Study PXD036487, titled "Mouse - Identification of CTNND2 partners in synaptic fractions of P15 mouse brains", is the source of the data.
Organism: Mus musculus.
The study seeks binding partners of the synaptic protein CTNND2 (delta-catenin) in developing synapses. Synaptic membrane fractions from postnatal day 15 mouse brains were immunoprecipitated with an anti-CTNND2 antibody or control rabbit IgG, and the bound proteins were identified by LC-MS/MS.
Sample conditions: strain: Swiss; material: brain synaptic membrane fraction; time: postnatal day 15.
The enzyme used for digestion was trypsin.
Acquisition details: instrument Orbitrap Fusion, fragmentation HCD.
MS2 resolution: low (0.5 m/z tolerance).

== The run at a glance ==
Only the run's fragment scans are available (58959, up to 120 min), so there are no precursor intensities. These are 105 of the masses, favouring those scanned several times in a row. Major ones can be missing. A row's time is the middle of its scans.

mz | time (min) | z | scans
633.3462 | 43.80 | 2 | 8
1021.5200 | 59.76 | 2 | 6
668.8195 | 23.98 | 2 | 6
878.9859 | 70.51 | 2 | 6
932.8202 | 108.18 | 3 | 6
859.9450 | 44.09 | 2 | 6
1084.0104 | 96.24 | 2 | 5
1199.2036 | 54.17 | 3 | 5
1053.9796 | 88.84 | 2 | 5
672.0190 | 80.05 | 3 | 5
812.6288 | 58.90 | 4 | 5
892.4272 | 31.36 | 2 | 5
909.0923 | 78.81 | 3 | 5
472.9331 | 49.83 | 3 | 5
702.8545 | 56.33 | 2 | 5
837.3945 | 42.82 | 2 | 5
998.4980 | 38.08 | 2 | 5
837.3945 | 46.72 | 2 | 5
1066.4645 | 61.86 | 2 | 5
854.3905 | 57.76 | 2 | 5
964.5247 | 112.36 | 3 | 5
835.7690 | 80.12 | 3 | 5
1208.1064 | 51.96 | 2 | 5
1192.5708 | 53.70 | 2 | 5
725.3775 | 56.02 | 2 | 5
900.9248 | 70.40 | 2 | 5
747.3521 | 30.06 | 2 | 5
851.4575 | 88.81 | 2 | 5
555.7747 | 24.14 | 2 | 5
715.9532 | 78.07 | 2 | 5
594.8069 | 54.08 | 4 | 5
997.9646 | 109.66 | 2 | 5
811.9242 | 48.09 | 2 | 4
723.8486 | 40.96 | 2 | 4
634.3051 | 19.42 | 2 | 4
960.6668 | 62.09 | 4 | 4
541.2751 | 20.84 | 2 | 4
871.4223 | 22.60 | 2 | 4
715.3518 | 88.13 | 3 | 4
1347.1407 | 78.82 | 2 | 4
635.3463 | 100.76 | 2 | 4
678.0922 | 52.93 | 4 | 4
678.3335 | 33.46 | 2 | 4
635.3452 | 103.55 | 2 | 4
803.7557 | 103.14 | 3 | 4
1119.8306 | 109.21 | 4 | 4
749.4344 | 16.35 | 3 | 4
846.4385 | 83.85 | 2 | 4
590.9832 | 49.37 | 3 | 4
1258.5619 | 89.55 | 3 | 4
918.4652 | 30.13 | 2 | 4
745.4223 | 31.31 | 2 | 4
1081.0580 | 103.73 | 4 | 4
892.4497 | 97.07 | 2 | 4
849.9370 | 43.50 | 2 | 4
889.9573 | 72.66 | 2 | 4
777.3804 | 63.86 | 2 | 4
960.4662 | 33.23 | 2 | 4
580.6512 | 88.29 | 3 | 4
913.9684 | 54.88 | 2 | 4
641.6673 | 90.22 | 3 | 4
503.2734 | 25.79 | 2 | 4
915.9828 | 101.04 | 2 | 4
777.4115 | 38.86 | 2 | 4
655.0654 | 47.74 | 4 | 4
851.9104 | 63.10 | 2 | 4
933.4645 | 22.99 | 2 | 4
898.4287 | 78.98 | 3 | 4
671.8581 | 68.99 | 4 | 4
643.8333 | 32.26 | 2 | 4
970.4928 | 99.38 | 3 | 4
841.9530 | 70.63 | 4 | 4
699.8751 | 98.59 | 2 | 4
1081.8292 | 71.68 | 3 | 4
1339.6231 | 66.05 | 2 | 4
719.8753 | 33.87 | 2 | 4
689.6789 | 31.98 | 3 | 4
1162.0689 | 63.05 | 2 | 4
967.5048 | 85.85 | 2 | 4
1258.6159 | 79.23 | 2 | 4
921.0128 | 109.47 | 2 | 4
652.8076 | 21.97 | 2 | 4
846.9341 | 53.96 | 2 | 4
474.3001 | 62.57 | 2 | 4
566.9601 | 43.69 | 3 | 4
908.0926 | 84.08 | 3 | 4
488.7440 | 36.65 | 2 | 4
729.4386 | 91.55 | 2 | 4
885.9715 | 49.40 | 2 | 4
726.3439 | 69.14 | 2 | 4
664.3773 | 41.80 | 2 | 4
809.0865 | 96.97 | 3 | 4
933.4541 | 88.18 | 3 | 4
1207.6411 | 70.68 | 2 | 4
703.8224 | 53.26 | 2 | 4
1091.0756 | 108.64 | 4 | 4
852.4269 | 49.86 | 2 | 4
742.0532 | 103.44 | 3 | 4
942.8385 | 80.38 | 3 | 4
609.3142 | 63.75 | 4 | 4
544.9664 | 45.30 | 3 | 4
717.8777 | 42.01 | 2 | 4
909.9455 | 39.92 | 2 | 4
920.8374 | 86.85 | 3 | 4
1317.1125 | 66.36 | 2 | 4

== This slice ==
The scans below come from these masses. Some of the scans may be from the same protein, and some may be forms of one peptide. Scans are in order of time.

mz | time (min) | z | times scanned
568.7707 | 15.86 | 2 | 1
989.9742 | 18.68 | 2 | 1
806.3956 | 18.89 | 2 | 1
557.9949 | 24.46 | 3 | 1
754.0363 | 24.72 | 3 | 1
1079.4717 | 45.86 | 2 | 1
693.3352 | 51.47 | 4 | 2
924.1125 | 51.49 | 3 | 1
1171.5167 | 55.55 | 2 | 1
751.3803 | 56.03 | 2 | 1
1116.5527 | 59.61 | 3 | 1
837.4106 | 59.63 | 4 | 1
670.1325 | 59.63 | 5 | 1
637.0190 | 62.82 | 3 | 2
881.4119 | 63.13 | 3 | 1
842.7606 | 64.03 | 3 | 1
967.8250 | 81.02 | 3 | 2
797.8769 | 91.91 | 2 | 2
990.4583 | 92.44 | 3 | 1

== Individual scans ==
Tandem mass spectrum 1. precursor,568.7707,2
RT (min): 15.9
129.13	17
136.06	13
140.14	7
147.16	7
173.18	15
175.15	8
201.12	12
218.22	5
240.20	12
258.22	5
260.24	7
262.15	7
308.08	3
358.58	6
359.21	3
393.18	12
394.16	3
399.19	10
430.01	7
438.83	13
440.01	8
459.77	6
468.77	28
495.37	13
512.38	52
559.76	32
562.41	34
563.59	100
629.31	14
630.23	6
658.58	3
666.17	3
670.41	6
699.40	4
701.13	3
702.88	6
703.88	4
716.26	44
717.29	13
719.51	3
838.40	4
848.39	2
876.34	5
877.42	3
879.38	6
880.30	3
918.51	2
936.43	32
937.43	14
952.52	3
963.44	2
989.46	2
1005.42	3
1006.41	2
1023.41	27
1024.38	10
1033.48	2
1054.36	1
Annotation: y1 at 175.15, y2 at 262.15, y3 at 399.19, y5 at 629.31, y6 at 716.26, y7 at 879.38, y8 at 936.43, y8^2 at 468.77, y9 at 1023.41, y9^2 at 512.38, b2 at 201.12, b3 at 258.22, y6-NH3 at 699.40, y9-H2O at 1005.42, b3-H2O at 240.20, a2 at 173.18, a4 at 393.18, precursor-H2O^2 at 559.76, imm(Y) at 136.06, y5 M+1 at 630.23, y6 M+1 at 717.29, y7 M+1 at 880.30, y8 M+1 at 937.43, y9 M+1 at 1024.38
ID: LSGYSTEHSR
Confidence: almost certain

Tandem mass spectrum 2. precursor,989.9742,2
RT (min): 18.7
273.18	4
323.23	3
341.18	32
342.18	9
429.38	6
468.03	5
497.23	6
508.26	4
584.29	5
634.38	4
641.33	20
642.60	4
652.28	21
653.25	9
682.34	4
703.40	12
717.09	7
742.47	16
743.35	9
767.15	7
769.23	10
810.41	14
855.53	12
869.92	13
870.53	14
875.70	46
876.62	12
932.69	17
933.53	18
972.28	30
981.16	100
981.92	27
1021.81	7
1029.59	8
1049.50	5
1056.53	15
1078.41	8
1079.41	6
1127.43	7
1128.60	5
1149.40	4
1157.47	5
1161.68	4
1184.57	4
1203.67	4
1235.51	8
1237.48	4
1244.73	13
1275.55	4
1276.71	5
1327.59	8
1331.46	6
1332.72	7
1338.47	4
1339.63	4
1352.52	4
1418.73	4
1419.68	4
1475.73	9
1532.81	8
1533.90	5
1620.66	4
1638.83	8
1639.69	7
Annotation: y3 at 341.18, y4 at 497.23, y5 at 584.29, y6 at 641.33, y7 at 742.47, y8 at 855.53, y10 at 1056.53, y12 at 1244.73, y14 at 1418.73, y15 at 1475.73, y16 at 1532.81, y17^2 at 810.41, b4 at 273.18, b15 at 1237.48, b16 at 1338.47, b19 at 1638.83, y3-H2O at 323.23, b19-H2O at 1620.66, precursor-H2O^2 at 981.16, y7 M+1 at 743.35, b16 M+1 at 1339.63, y14 M+1 at 1419.68, y16 M+1 at 1533.90, b19 M+1 at 1639.69
ID: GGGTSSGGSSSTNSLTGSRPPK
Confidence: almost certain

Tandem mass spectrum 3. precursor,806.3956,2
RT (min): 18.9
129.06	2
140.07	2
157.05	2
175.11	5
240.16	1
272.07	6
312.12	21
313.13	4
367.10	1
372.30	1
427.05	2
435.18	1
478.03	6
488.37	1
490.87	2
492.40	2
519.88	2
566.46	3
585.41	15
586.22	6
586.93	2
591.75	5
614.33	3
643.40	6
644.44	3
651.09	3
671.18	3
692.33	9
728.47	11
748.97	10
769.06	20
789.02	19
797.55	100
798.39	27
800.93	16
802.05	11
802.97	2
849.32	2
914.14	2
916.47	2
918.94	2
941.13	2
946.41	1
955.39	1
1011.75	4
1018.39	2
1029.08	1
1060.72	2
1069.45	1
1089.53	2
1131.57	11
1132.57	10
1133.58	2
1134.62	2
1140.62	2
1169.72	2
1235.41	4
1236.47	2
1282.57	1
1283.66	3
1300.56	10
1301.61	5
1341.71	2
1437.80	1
Annotation: y1 at 175.11, y2 at 312.12, y12^2 at 728.47, b2 at 272.07, b8 at 916.47, b11 at 1300.56, b11-H2O at 1282.57, b11-NH3 at 1283.66, precursor-H2O^2 at 797.55, b11 M+1 at 1301.61
ID: RDSLEEGELRDHR
Confidence: almost certain

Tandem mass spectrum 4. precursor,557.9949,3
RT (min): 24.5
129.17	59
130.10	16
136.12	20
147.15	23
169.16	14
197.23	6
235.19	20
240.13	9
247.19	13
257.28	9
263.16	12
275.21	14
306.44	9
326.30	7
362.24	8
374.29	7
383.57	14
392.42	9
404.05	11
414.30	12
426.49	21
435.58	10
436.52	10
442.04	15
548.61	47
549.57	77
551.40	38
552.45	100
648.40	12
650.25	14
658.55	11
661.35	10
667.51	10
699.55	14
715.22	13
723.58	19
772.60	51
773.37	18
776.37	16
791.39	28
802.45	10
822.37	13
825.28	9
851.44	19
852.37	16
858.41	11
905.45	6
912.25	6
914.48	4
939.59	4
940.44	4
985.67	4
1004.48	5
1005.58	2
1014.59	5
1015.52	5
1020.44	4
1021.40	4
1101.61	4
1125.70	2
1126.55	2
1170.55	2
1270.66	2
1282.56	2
Annotation: y1 at 147.15, y2 at 275.21, y3 at 374.29, y7 at 802.45, y8 at 939.59, y9 at 1125.70, y11^2 at 667.51, y13^2 at 772.60, b7^2 at 435.58, b11^2 at 650.25, b12^2 at 699.55, y1-H2O at 129.17, y2-H2O at 257.28, y11-H2O^2 at 658.55
ID: KPIAHWHSLVEVKK
Confidence: almost certain

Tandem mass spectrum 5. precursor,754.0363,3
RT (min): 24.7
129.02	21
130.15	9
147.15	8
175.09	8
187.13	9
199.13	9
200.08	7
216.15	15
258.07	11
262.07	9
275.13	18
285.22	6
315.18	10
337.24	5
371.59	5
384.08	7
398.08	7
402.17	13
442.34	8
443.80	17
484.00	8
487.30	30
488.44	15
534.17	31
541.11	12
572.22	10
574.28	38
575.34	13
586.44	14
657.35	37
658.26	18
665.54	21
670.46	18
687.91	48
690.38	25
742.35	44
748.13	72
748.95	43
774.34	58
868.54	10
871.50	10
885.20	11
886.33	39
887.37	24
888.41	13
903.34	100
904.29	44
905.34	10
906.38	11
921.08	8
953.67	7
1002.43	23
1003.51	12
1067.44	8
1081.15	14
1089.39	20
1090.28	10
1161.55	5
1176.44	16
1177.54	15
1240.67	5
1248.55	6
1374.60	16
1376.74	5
Annotation: y1 at 147.15, y2 at 275.13, y4 at 487.30, y5 at 574.28, y7 at 774.34, y8 at 903.34, y9 at 1002.43, y10 at 1089.39, y11 at 1176.44, y13 at 1374.60, y13^2 at 687.91, y21^2 at 1081.15, b2 at 187.13, b3 at 315.18, b4 at 402.17, b9 at 886.33, b9^2 at 443.80, b12^2 at 586.44, y1-H2O at 129.02, y2-NH3 at 258.07, y18-H2O^2 at 921.08, b4-H2O at 384.08, b11-NH3 at 1067.44, b13-H2O at 1240.67, b14-H2O^2 at 670.46, precursor-H2O^3 at 748.13, y5 M+1 at 575.34, y8 M+1 at 904.29, y9 M+1 at 1003.51, y10 M+1 at 1090.28, y11 M+1 at 1177.54
ID: VSKSPTAQSPTSSVEAESPDQK
Confidence: almost certain

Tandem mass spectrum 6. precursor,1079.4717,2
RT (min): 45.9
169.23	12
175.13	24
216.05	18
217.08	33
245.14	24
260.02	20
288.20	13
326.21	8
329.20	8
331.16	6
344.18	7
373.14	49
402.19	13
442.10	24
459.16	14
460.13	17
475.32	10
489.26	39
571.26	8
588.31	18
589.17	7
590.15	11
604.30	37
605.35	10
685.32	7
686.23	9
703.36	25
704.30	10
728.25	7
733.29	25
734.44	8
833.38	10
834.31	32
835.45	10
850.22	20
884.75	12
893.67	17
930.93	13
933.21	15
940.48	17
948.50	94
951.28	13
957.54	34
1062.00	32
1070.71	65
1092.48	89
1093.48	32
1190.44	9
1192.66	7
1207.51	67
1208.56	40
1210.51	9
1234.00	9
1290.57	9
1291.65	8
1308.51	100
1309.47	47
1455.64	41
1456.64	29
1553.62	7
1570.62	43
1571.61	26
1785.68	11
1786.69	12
Annotation: y1 at 175.13, y2 at 288.20, y3 at 402.19, y4 at 489.26, y5 at 604.30, y6 at 733.29, y7 at 834.31, y8 at 948.50, y10 at 1092.48, y11 at 1207.51, y12 at 1308.51, y13 at 1455.64, y13^2 at 728.25, y14 at 1570.62, y16 at 1785.68, y16^2 at 893.67, y17^2 at 957.54, b2 at 245.14, b3 at 373.14, b4 at 460.13, b5 at 588.31, b6 at 703.36, b8 at 951.28, b11 at 1210.51, y11-NH3 at 1190.44, y12-H2O at 1290.57, y14-NH3 at 1553.62, b4-H2O at 442.10, b5-NH3 at 571.26, b6-H2O at 685.32, b6-NH3 at 686.23, b7-NH3 at 833.38, b11-H2O at 1192.66, a2 at 217.08, b7 or y15^2 at 850.22, precursor-H2O^2 at 1070.71, b5 M+1 at 589.17, y5 M+1 at 605.35, b6 M+1 at 704.30, y6 M+1 at 734.44, y7 M+1 at 835.45, y10 M+1 at 1093.48, y11 M+1 at 1208.56, y12-H2O M+1 at 1291.65, y12 M+1 at 1309.47, y13 M+1 at 1456.64, y14 M+1 at 1571.61, y16 M+1 at 1786.69
ID: IMQSQDFTDGSNTEDSNLR
Confidence: almost certain

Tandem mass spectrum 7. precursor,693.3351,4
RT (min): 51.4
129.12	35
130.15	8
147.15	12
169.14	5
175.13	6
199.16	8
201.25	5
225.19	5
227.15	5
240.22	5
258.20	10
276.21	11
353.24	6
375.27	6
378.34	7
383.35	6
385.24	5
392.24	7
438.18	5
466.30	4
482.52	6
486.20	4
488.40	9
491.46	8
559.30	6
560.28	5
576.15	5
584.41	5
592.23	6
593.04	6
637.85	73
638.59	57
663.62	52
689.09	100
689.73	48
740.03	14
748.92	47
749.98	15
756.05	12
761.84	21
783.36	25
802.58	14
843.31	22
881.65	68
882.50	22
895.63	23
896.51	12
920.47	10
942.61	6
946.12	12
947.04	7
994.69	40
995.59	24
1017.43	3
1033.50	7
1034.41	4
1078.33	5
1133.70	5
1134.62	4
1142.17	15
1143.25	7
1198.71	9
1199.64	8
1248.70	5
Annotation: y1 at 147.15, y2 at 276.21, y3 at 375.27, y4 at 488.40, y9 at 1017.43, y11^2 at 637.85, y14^2 at 802.58, y15^2 at 895.63, y16^2 at 946.12, y17^2 at 994.69, y17^3 at 663.62, y22^3 at 843.31, y23^3 at 881.65, b5 at 559.30, b7 at 783.36, b7^2 at 392.24, b9^2 at 491.46, b10^2 at 584.41, b13^2 at 748.92, b20^2 at 1142.17, b20^3 at 761.84, b21^2 at 1198.71, y1-H2O at 129.12, y2-H2O at 258.20, b2-NH3 at 227.15, b13-H2O^2 at 740.03, precursor-H2O^4 at 689.09
ID: KDSVESHPTWVDDTRIDADDIVEK
Confidence: almost certain

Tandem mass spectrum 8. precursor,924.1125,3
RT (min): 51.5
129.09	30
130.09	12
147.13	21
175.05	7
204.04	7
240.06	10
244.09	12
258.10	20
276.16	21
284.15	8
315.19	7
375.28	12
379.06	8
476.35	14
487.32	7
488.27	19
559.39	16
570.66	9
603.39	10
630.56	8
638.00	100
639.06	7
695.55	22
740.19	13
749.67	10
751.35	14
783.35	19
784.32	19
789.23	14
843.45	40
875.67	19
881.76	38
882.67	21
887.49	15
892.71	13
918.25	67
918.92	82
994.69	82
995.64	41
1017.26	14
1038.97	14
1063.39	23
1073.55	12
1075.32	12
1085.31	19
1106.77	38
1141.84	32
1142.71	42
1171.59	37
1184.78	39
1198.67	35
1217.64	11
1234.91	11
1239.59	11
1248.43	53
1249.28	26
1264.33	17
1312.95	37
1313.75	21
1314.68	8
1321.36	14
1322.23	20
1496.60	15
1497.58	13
Same neutral mass as scan 7, at another charge and at about the same time. Shared peaks include that scan's y2, y3, y4, y9, y11^2, y17^2, y22^3 and y23^3.
Annotation: y1 at 147.13, y2 at 276.16, y3 at 375.28, y4 at 488.27, y5 at 603.39, y7 at 789.23, y9 at 1017.26, y11^2 at 638.00, y12^2 at 695.55, y17^2 at 994.69, y18^2 at 1063.39, y19^2 at 1106.77, y22^2 at 1264.33, y22^3 at 843.45, y23^3 at 881.76, b2 at 244.09, b5 at 559.39, b7 at 783.35, b13 at 1496.60, b20^2 at 1141.84, b21^2 at 1198.67, b22^2 at 1248.43, b23^2 at 1312.95, y1-H2O at 129.09, y2-H2O at 258.10, y8-NH3 at 887.49, b23^3 or y23-H2O^3 at 875.67, precursor-H2O^3 at 918.25, b13 M+1 at 1497.58
ID: KDSVESHPTWVDDTRIDADDIVEK
Confidence: almost certain

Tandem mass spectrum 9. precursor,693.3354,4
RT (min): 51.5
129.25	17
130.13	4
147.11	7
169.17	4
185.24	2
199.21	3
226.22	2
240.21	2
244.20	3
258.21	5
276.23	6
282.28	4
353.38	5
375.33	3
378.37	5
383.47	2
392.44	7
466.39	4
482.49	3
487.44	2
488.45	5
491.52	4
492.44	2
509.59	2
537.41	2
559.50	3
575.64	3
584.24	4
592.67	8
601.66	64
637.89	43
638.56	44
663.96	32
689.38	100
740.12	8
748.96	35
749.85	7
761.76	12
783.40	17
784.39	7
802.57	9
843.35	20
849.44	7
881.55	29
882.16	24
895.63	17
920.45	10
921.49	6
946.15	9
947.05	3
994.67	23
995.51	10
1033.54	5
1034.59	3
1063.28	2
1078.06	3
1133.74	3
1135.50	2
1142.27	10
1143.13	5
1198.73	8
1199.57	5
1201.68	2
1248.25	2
Same precursor as scan 7 and at about the same time. The peaks in common include that scan's y4, y11^2, y14^2, y15^2, y16^2, y17^2, y22^3 and y23^3.
Annotation: y1 at 147.11, y2 at 276.23, y3 at 375.33, y4 at 488.45, y11^2 at 637.89, y14^2 at 802.57, y15^2 at 895.63, y16^2 at 946.15, y17^2 at 994.67, y18^2 at 1063.28, y22^3 at 843.35, y23^3 at 881.55, b2 at 244.20, b7 at 783.40, b10^2 at 584.24, b13^2 at 748.96, b20^2 at 1142.27, b20^3 at 761.76, b21^2 at 1198.73, b22^2 at 1248.25, y1-H2O at 129.25, y2-H2O at 258.21, b2-H2O at 226.22, b13-H2O^2 at 740.12, b7 M+1 at 784.39
ID: KDSVESHPTWVDDTRIDADDIVEK
Confidence: almost certain

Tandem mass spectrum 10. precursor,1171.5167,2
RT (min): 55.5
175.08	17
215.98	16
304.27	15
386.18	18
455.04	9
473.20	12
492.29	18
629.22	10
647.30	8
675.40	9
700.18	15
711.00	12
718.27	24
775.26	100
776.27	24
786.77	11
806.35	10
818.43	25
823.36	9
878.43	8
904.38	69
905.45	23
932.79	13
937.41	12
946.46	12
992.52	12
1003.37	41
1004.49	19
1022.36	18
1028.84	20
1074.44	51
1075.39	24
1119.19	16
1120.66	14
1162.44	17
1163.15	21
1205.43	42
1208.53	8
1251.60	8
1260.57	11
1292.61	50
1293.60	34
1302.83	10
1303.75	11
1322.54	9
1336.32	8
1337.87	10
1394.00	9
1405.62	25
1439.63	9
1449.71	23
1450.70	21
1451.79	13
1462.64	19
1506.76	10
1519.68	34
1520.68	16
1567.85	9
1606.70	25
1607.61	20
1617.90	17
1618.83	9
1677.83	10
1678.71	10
Annotation: y1 at 175.08, y2 at 304.27, y4 at 492.29, y7 at 775.26, y8 at 904.38, y9 at 1003.37, y10 at 1074.44, y11 at 1205.43, y12 at 1292.61, y13 at 1405.62, y14 at 1462.64, y15 at 1519.68, y16 at 1606.70, y17 at 1677.83, b2 at 215.98, b9 at 823.36, b11 at 937.41, b4-H2O at 386.18, b5-H2O at 473.20, b9-NH3 at 806.35, b14-NH3 at 1251.60, b15-NH3 at 1322.54, y6 or b8-H2O at 718.27, precursor-H2O^2 at 1162.44, y7 M+1 at 776.27, y8 M+1 at 905.45, y9 M+1 at 1004.49, y10 M+1 at 1075.39, y12 M+1 at 1293.60, y15 M+1 at 1520.68, y17 M+1 at 1678.71
ID: NTSTSSSASGGLSMAVEGPEGMER
Confidence: almost certain

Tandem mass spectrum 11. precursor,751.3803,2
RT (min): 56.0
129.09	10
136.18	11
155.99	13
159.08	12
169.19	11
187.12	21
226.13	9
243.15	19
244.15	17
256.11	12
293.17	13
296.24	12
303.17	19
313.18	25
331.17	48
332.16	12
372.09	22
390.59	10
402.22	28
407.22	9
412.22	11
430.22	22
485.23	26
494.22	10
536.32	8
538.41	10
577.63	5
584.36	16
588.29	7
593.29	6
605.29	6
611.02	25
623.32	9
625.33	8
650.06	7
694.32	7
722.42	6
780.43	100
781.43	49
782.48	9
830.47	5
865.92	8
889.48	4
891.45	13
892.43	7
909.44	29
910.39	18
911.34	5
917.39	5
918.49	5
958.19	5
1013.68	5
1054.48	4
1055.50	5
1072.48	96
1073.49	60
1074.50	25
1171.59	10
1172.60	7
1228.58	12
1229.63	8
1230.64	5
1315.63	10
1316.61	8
Annotation: y1 at 155.99, y2 at 243.15, y3 at 372.09, y4 at 485.23, y5 at 584.36, y7 at 780.43, y8 at 909.44, y9 at 1072.48, y10 at 1171.59, y11 at 1228.58, y12 at 1315.63, b2 at 187.12, b4 at 331.17, b5 at 430.22, b6 at 593.29, b7 at 722.42, b9 at 918.49, y8-H2O at 891.45, y9-H2O at 1054.48, b2-H2O at 169.19, b3-H2O at 256.11, b4-H2O at 313.18, b5-H2O at 412.22, a2 at 159.08, a4 at 303.17, a5 at 402.22, a7 at 694.32, imm(Y) at 136.18, y7 M+1 at 781.43, y8-H2O M+1 at 892.43, y8 M+1 at 910.39, y9 M+1 at 1073.49, y10 M+1 at 1172.60, y11 M+1 at 1229.63, y12 M+1 at 1316.61
ID: VSSGVYEPVVIESH
Confidence: almost certain

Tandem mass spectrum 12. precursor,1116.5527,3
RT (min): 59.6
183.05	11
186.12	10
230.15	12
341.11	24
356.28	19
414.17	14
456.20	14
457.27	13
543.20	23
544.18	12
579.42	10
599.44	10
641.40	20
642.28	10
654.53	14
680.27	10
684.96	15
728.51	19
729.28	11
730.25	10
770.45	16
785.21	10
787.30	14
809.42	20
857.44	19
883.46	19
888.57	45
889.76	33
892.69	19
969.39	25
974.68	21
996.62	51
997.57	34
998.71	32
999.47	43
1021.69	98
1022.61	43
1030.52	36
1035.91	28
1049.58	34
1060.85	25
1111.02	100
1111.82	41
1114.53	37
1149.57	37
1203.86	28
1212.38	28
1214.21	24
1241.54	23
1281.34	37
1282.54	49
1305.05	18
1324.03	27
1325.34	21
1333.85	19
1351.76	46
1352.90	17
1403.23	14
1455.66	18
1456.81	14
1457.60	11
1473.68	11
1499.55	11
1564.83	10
Annotation: y5 at 543.20, y6 at 680.27, y11 at 1281.34, y11^2 at 641.40, y12^2 at 684.96, y13 at 1455.66, y13^2 at 728.51, y14^2 at 785.21, y16^2 at 892.69, y24^2 at 1305.05, y29^3 at 1030.52, b9 at 883.46, b10 at 996.62, b13 at 1351.76, b25-H2O^2 at 1325.34, a2 at 230.15, a6 at 654.53, y7^2 or b8^2 at 414.17, y4 or b4 at 456.20, y7-H2O or b8-NH3 at 809.42, b10 M+1 at 997.57, b13 M+1 at 1352.90, y13 M+1 at 1456.81
ID: TRPTILGSGLPEEPDQSLSSPEEVFHSGHSR selected as M+1
Confidence: highly likely

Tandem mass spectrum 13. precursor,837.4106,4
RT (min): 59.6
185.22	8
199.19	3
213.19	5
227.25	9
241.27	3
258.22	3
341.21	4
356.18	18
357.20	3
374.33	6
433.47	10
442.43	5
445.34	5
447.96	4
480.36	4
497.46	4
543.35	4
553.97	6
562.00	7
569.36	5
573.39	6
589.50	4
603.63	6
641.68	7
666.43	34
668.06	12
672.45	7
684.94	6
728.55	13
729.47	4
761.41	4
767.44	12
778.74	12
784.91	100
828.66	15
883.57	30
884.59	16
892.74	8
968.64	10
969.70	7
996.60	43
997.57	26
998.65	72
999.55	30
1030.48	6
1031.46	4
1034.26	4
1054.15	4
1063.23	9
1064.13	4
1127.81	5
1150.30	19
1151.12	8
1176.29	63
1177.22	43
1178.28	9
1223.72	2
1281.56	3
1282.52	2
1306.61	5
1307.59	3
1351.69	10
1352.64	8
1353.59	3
Annotation: y5 at 543.35, y11 at 1281.56, y12^2 at 684.94, y13^2 at 728.55, y15^2 at 828.66, y16^2 at 892.74, y18^2 at 998.65, y18^3 at 666.43, y19^2 at 1063.23, y20^2 at 1127.81, y21^2 at 1176.29, b2 at 258.22, b5 at 569.36, b9 at 883.57, b9^2 at 442.43, b10 at 996.60, b13 at 1351.69, y22-H2O^2 at 1223.72, b9-H2O^2 at 433.47, a10 at 968.64, y21-H2O^3 or y21-NH3^3 at 778.74, b9 M+1 at 884.59, b10 M+1 at 997.57, y11 M+1 at 1282.52, b13 M+1 at 1352.64
ID: TRPTILGSGLPEEPDQSLSSPEEVFHSGHSR
Confidence: almost certain

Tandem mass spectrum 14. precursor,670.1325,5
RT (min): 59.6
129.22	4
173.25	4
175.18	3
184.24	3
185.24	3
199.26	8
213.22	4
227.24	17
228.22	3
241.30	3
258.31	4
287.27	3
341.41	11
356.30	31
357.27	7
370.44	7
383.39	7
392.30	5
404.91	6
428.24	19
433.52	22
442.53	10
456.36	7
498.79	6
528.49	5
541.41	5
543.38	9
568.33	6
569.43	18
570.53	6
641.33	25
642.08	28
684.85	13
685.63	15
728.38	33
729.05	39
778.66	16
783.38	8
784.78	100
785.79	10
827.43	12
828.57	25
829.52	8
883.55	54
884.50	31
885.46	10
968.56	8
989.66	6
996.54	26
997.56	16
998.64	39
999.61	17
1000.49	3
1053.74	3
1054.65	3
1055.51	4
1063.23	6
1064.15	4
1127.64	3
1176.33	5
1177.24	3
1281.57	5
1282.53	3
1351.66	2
The same neutral mass as scan 13, in a different charge state and at about the same time. The peaks in common include scan 13's y11, y12^2, y13^2, y15^2, y18^2, y19^2, y20^2 and y21^2.
Annotation: y1 at 175.18, y5 at 543.38, y7 at 827.43, y9 at 1055.51, y9^2 at 528.49, y11 at 1281.57, y11^2 at 641.33, y12^2 at 684.85, y13^2 at 728.38, y15^2 at 828.57, y18^2 at 998.64, y19^2 at 1063.23, y20^2 at 1127.64, y21^2 at 1176.33, b2 at 258.31, b5 at 569.43, b7^2 at 370.44, b9 at 883.55, b9^2 at 442.53, b10 at 996.54, b10^2 at 498.79, b2-NH3 at 241.30, b9-H2O^2 at 433.52, a4 at 428.24, a5 at 541.41, a10 at 968.56, y21^3 or y14^2 at 784.78, b5 M+1 at 570.53, b9 M+1 at 884.50, b10 M+1 at 997.56, y11 M+1 at 1282.53
ID: TRPTILGSGLPEEPDQSLSSPEEVFHSGHSR
Confidence: almost certain

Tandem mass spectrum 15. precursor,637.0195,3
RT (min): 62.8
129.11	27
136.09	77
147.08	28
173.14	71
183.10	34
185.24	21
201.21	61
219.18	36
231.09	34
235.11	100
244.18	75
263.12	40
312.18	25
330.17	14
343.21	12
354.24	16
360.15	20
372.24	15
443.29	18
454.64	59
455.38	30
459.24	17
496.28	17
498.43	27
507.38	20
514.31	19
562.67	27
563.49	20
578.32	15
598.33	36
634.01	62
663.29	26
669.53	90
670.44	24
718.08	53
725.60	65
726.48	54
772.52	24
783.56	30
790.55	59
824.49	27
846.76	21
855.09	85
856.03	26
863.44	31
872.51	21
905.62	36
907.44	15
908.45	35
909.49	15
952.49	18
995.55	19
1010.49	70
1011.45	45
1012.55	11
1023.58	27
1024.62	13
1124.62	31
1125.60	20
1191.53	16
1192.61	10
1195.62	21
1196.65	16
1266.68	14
Annotation: y1 at 147.08, y6 at 725.60, y7 at 824.49, y8 at 952.49, y9 at 1023.58, y10 at 1124.62, y11 at 1195.62, y11^2 at 598.33, y12 at 1266.68, y12^2 at 634.01, y13^2 at 669.53, y15^2 at 790.55, y16^2 at 855.09, y17^2 at 905.62, b2 at 201.21, b3 at 330.17, b4 at 459.24, y1-H2O at 129.11, b2-H2O at 183.10, b3-H2O at 312.18, a2 at 173.14, y9 M+1 at 1024.62, y10 M+1 at 1125.60, y11 M+1 at 1196.65
ID: VTEELAAATAQVSHLQLK
Confidence: almost certain

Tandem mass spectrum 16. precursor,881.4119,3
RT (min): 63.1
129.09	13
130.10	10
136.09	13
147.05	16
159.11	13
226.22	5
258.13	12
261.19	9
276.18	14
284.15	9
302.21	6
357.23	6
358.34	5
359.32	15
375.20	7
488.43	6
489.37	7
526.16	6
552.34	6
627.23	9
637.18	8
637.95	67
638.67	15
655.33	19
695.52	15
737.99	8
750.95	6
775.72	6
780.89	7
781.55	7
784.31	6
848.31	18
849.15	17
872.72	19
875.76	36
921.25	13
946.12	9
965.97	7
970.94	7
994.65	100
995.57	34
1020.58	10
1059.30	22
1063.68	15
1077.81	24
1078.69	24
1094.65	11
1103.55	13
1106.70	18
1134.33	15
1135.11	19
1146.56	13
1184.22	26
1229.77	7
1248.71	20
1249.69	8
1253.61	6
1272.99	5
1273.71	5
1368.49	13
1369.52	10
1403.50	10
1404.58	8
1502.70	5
Relative to scan 7, the neutral mass is about 128.10 Da lighter. The peaks in common include scan 7's y1, y2, y3, y4, y11^2, y16^2 and y17^2. Moved by the same mass, divided by the ion's charge: scan 7's b7 to 655.33 (b6 here), b20^2 to 1077.81 (b19^2 here), b21^2 to 1134.33 (b20^2 here).
Annotation: y1 at 147.05, y2 at 276.18, y3 at 375.20, y4 at 488.43, y11^2 at 637.95, y12^2 at 695.52, y16^2 at 946.12, y17^2 at 994.65, y19^2 at 1106.70, b6 at 655.33, b11 at 1253.61, b12 at 1368.49, b18^2 at 1020.58, b19^2 at 1077.81, b20^2 at 1134.33, b21^2 at 1184.22, b22^2 at 1248.71, y1-H2O at 129.09, y2-H2O at 258.13, y3-H2O at 357.23, b3-H2O at 284.15, b6-H2O at 637.18, b11^2 or a6 at 627.23, precursor-H2O^3 at 875.76, imm(W) at 159.11, b12 M+1 at 1369.52
ID: DSVESHPTWVDDTRIDADDIVEK
Confidence: almost certain

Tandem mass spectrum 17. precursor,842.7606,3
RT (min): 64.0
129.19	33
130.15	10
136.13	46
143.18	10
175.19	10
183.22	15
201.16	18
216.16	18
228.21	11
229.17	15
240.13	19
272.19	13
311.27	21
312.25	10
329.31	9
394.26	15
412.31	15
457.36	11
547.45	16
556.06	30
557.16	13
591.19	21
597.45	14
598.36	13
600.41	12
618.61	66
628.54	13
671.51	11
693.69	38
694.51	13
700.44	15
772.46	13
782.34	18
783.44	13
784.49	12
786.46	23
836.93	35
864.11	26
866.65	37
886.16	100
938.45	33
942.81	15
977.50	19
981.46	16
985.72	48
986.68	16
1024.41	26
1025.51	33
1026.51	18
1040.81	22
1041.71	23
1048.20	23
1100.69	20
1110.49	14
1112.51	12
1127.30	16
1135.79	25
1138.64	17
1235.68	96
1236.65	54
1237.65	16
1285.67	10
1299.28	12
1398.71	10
Annotation: y9 at 938.45, y10 at 1025.51, y11 at 1138.64, y12 at 1235.68, y12^2 at 618.61, y13 at 1398.71, y16^2 at 864.11, y18^2 at 985.72, y21^2 at 1135.79, b16^2 at 866.65, b2-NH3 at 240.13, b7-H2O at 782.34, b10-H2O at 1110.49, a2 at 229.17, y1-H2O or b2^2 at 129.19, y4-H2O or b8^2 at 457.36, precursor-H2O^3 at 836.93, imm(Y) at 136.13, y12 M+1 at 1236.65
ID: QQATQGWINTYPLSSGMSTISKK
Confidence: highly likely

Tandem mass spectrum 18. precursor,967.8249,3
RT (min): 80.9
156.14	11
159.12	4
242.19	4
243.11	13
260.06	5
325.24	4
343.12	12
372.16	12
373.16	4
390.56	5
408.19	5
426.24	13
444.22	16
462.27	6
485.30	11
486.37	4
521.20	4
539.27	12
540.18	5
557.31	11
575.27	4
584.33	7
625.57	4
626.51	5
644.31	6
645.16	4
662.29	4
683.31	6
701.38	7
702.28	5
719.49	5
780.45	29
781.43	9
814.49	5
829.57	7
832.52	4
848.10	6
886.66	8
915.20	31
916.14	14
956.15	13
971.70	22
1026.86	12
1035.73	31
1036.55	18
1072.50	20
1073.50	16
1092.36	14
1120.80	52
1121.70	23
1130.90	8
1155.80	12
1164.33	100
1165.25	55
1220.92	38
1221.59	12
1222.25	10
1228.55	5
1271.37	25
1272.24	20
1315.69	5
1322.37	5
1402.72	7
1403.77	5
Relative to scan 11, the neutral mass is about 1399.71 Da heavier. Shared peaks include scan 11's y2, y3, y4, y5, y7, y9, y11 and y12.
Annotation: y1 at 156.14, y2 at 243.11, y3 at 372.16, y4 at 485.30, y5 at 584.33, y6 at 683.31, y7 at 780.45, y9 at 1072.50, y11 at 1228.55, y12 at 1315.69, y13 at 1402.72, y15^2 at 829.57, y16^2 at 886.66, y17^2 at 915.20, y18^2 at 971.70, y19^2 at 1035.73, y20^2 at 1092.36, y21^2 at 1120.80, y22^2 at 1164.33, y23^2 at 1220.92, y24^2 at 1271.37, b3 at 260.06, b5 at 462.27, b6 at 575.27, b7 at 662.29, b9 at 832.52, b4-H2O at 343.12, b5-H2O at 444.22, b6-H2O at 557.31, b7-H2O at 644.31, y3 M+1 at 373.16, y4 M+1 at 486.37, y7 M+1 at 781.43, y13 M+1 at 1403.77
ID: DGSTTLSGIQLGNRVSSGVYEPVVIESH
Confidence: almost certain

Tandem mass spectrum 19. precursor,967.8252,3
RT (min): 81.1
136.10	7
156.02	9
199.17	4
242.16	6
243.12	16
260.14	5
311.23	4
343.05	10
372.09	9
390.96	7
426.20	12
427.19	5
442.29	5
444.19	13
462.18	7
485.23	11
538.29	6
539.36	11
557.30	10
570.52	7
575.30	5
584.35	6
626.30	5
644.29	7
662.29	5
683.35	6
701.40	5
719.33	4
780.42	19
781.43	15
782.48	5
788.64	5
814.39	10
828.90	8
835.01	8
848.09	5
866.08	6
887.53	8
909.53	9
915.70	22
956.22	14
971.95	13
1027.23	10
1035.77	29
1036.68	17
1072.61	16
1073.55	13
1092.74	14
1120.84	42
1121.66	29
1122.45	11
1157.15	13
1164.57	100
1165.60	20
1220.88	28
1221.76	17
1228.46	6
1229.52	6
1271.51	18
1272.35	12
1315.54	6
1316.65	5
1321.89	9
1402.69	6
The same precursor as scan 18 and at about the same time. Shared peaks include scan 18's y12, y13, y18^2, y19^2, y21^2, y22^2, y23^2 and y24^2.
Annotation: y1 at 156.02, y2 at 243.12, y3 at 372.09, y4 at 485.23, y5 at 584.35, y6 at 683.35, y7 at 780.42, y7^2 at 390.96, y8 at 909.53, y9 at 1072.61, y12 at 1315.54, y13 at 1402.69, y18^2 at 971.95, y19^2 at 1035.77, y21^2 at 1120.84, y22^2 at 1164.57, y23^2 at 1220.88, y24^2 at 1271.51, y24^3 at 848.09, y25^2 at 1321.89, b3 at 260.14, b5 at 462.18, b6 at 575.30, b7 at 662.29, b8 at 719.33, b18^2 at 866.08, b19^2 at 915.70, b3-H2O at 242.16, b4-H2O at 343.05, b5-H2O at 444.19, b6-H2O at 557.30, b7-H2O at 644.29, b9-H2O or y23^3 at 814.39, imm(Y) at 136.10, y12 M+1 at 1316.65
ID: DGSTTLSGIQLGNRVSSGVYEPVVIESH
Confidence: almost certain

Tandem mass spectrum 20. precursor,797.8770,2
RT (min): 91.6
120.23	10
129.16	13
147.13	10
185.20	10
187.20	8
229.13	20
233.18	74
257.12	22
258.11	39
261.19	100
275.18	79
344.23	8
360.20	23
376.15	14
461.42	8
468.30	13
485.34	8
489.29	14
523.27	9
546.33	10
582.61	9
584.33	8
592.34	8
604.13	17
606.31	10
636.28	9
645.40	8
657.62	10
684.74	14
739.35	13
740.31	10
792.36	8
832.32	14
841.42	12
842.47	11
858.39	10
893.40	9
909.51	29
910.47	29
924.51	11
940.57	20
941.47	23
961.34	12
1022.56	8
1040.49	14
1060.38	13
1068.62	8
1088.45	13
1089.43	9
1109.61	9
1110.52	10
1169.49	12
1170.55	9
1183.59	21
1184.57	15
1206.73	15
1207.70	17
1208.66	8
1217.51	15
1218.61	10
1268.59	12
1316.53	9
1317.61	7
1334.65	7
Annotation: no ion series assigned
ID: not identified

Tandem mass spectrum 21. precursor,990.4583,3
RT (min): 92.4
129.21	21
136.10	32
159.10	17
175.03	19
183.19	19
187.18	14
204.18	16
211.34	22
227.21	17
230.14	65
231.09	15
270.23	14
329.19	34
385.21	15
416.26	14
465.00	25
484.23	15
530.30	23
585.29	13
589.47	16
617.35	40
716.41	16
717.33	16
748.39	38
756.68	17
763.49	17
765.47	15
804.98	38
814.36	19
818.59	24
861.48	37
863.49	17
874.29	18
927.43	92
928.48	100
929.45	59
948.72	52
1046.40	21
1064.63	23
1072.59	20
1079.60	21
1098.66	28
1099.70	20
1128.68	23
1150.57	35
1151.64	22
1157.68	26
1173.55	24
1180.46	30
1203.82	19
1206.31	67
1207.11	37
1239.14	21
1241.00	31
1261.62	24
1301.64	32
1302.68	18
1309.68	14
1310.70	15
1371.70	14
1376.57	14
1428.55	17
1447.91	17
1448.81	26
Annotation: y1 at 175.03, y3 at 416.26, y4 at 530.30, y5 at 617.35, y6 at 748.39, y7 at 861.48, y9 at 1079.60, y10 at 1180.46, y11 at 1309.68, b8 at 814.36, b9 at 927.43, b14 at 1428.55, b15^2 at 765.47
ID: HSSGNSMLLPSMSVTMETSMIMSNIQR
Confidence: almost certain

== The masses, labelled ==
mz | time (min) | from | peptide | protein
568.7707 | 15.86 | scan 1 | LSGYSTEHSR | Eeig1
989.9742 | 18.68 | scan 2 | GGGTSSGGSSSTNSLTGSRPPK | Eeig1
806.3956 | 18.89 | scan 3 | RDSLEEGELRDHR | Cdk11b
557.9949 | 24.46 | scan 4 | KPIAHWHSLVEVKK | Syt6
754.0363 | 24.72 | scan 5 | VSKSPTAQSPTSSVEAESPDQK | Gramd2b
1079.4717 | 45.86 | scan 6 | IMQSQDFTDGSNTEDSNLR | Eeig1
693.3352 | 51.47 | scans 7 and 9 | KDSVESHPTWVDDTRIDADDIVEK | Eeig1
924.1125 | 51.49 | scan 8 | KDSVESHPTWVDDTRIDADDIVEK | Eeig1
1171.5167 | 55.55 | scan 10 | NTSTSSSASGGLSMAVEGPEGMER | Eeig1
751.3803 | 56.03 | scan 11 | VSSGVYEPVVIESH | Eeig1
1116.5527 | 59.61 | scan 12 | TRPTILGSGLPEEPDQSLSSPEEVFHSGHSR selected as M+1 | Eeig1
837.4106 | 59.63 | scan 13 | TRPTILGSGLPEEPDQSLSSPEEVFHSGHSR | Eeig1
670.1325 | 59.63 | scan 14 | TRPTILGSGLPEEPDQSLSSPEEVFHSGHSR | Eeig1
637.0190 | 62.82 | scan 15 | VTEELAAATAQVSHLQLK | Fkbp15
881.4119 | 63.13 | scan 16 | DSVESHPTWVDDTRIDADDIVEK | Eeig1
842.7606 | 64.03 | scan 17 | QQATQGWINTYPLSSGMSTISKK | Pi4ka
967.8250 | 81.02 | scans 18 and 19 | DGSTTLSGIQLGNRVSSGVYEPVVIESH | Eeig1
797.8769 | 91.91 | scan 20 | unlabelled | -
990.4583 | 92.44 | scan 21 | HSSGNSMLLPSMSVTMETSMIMSNIQR | Fkbp15

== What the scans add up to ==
- Scans 1, 2, 6, 7, 8, 9, 10, 11, 12, 13, 14, 16, 18 and 19: 9 peptides of Early estrogen-induced gene 1 protein (Eeig1, Q78T81). These scans cover residues 177-229, 240-249, 261-284, 317-359 and 365-392 of its 392 residues.
- Scans 15 and 21: 2 peptides of FK506-binding protein 15 (Fkbp15, Q6P9Q6). These scans cover residues 541-567 and 639-656 of its 1216 residues.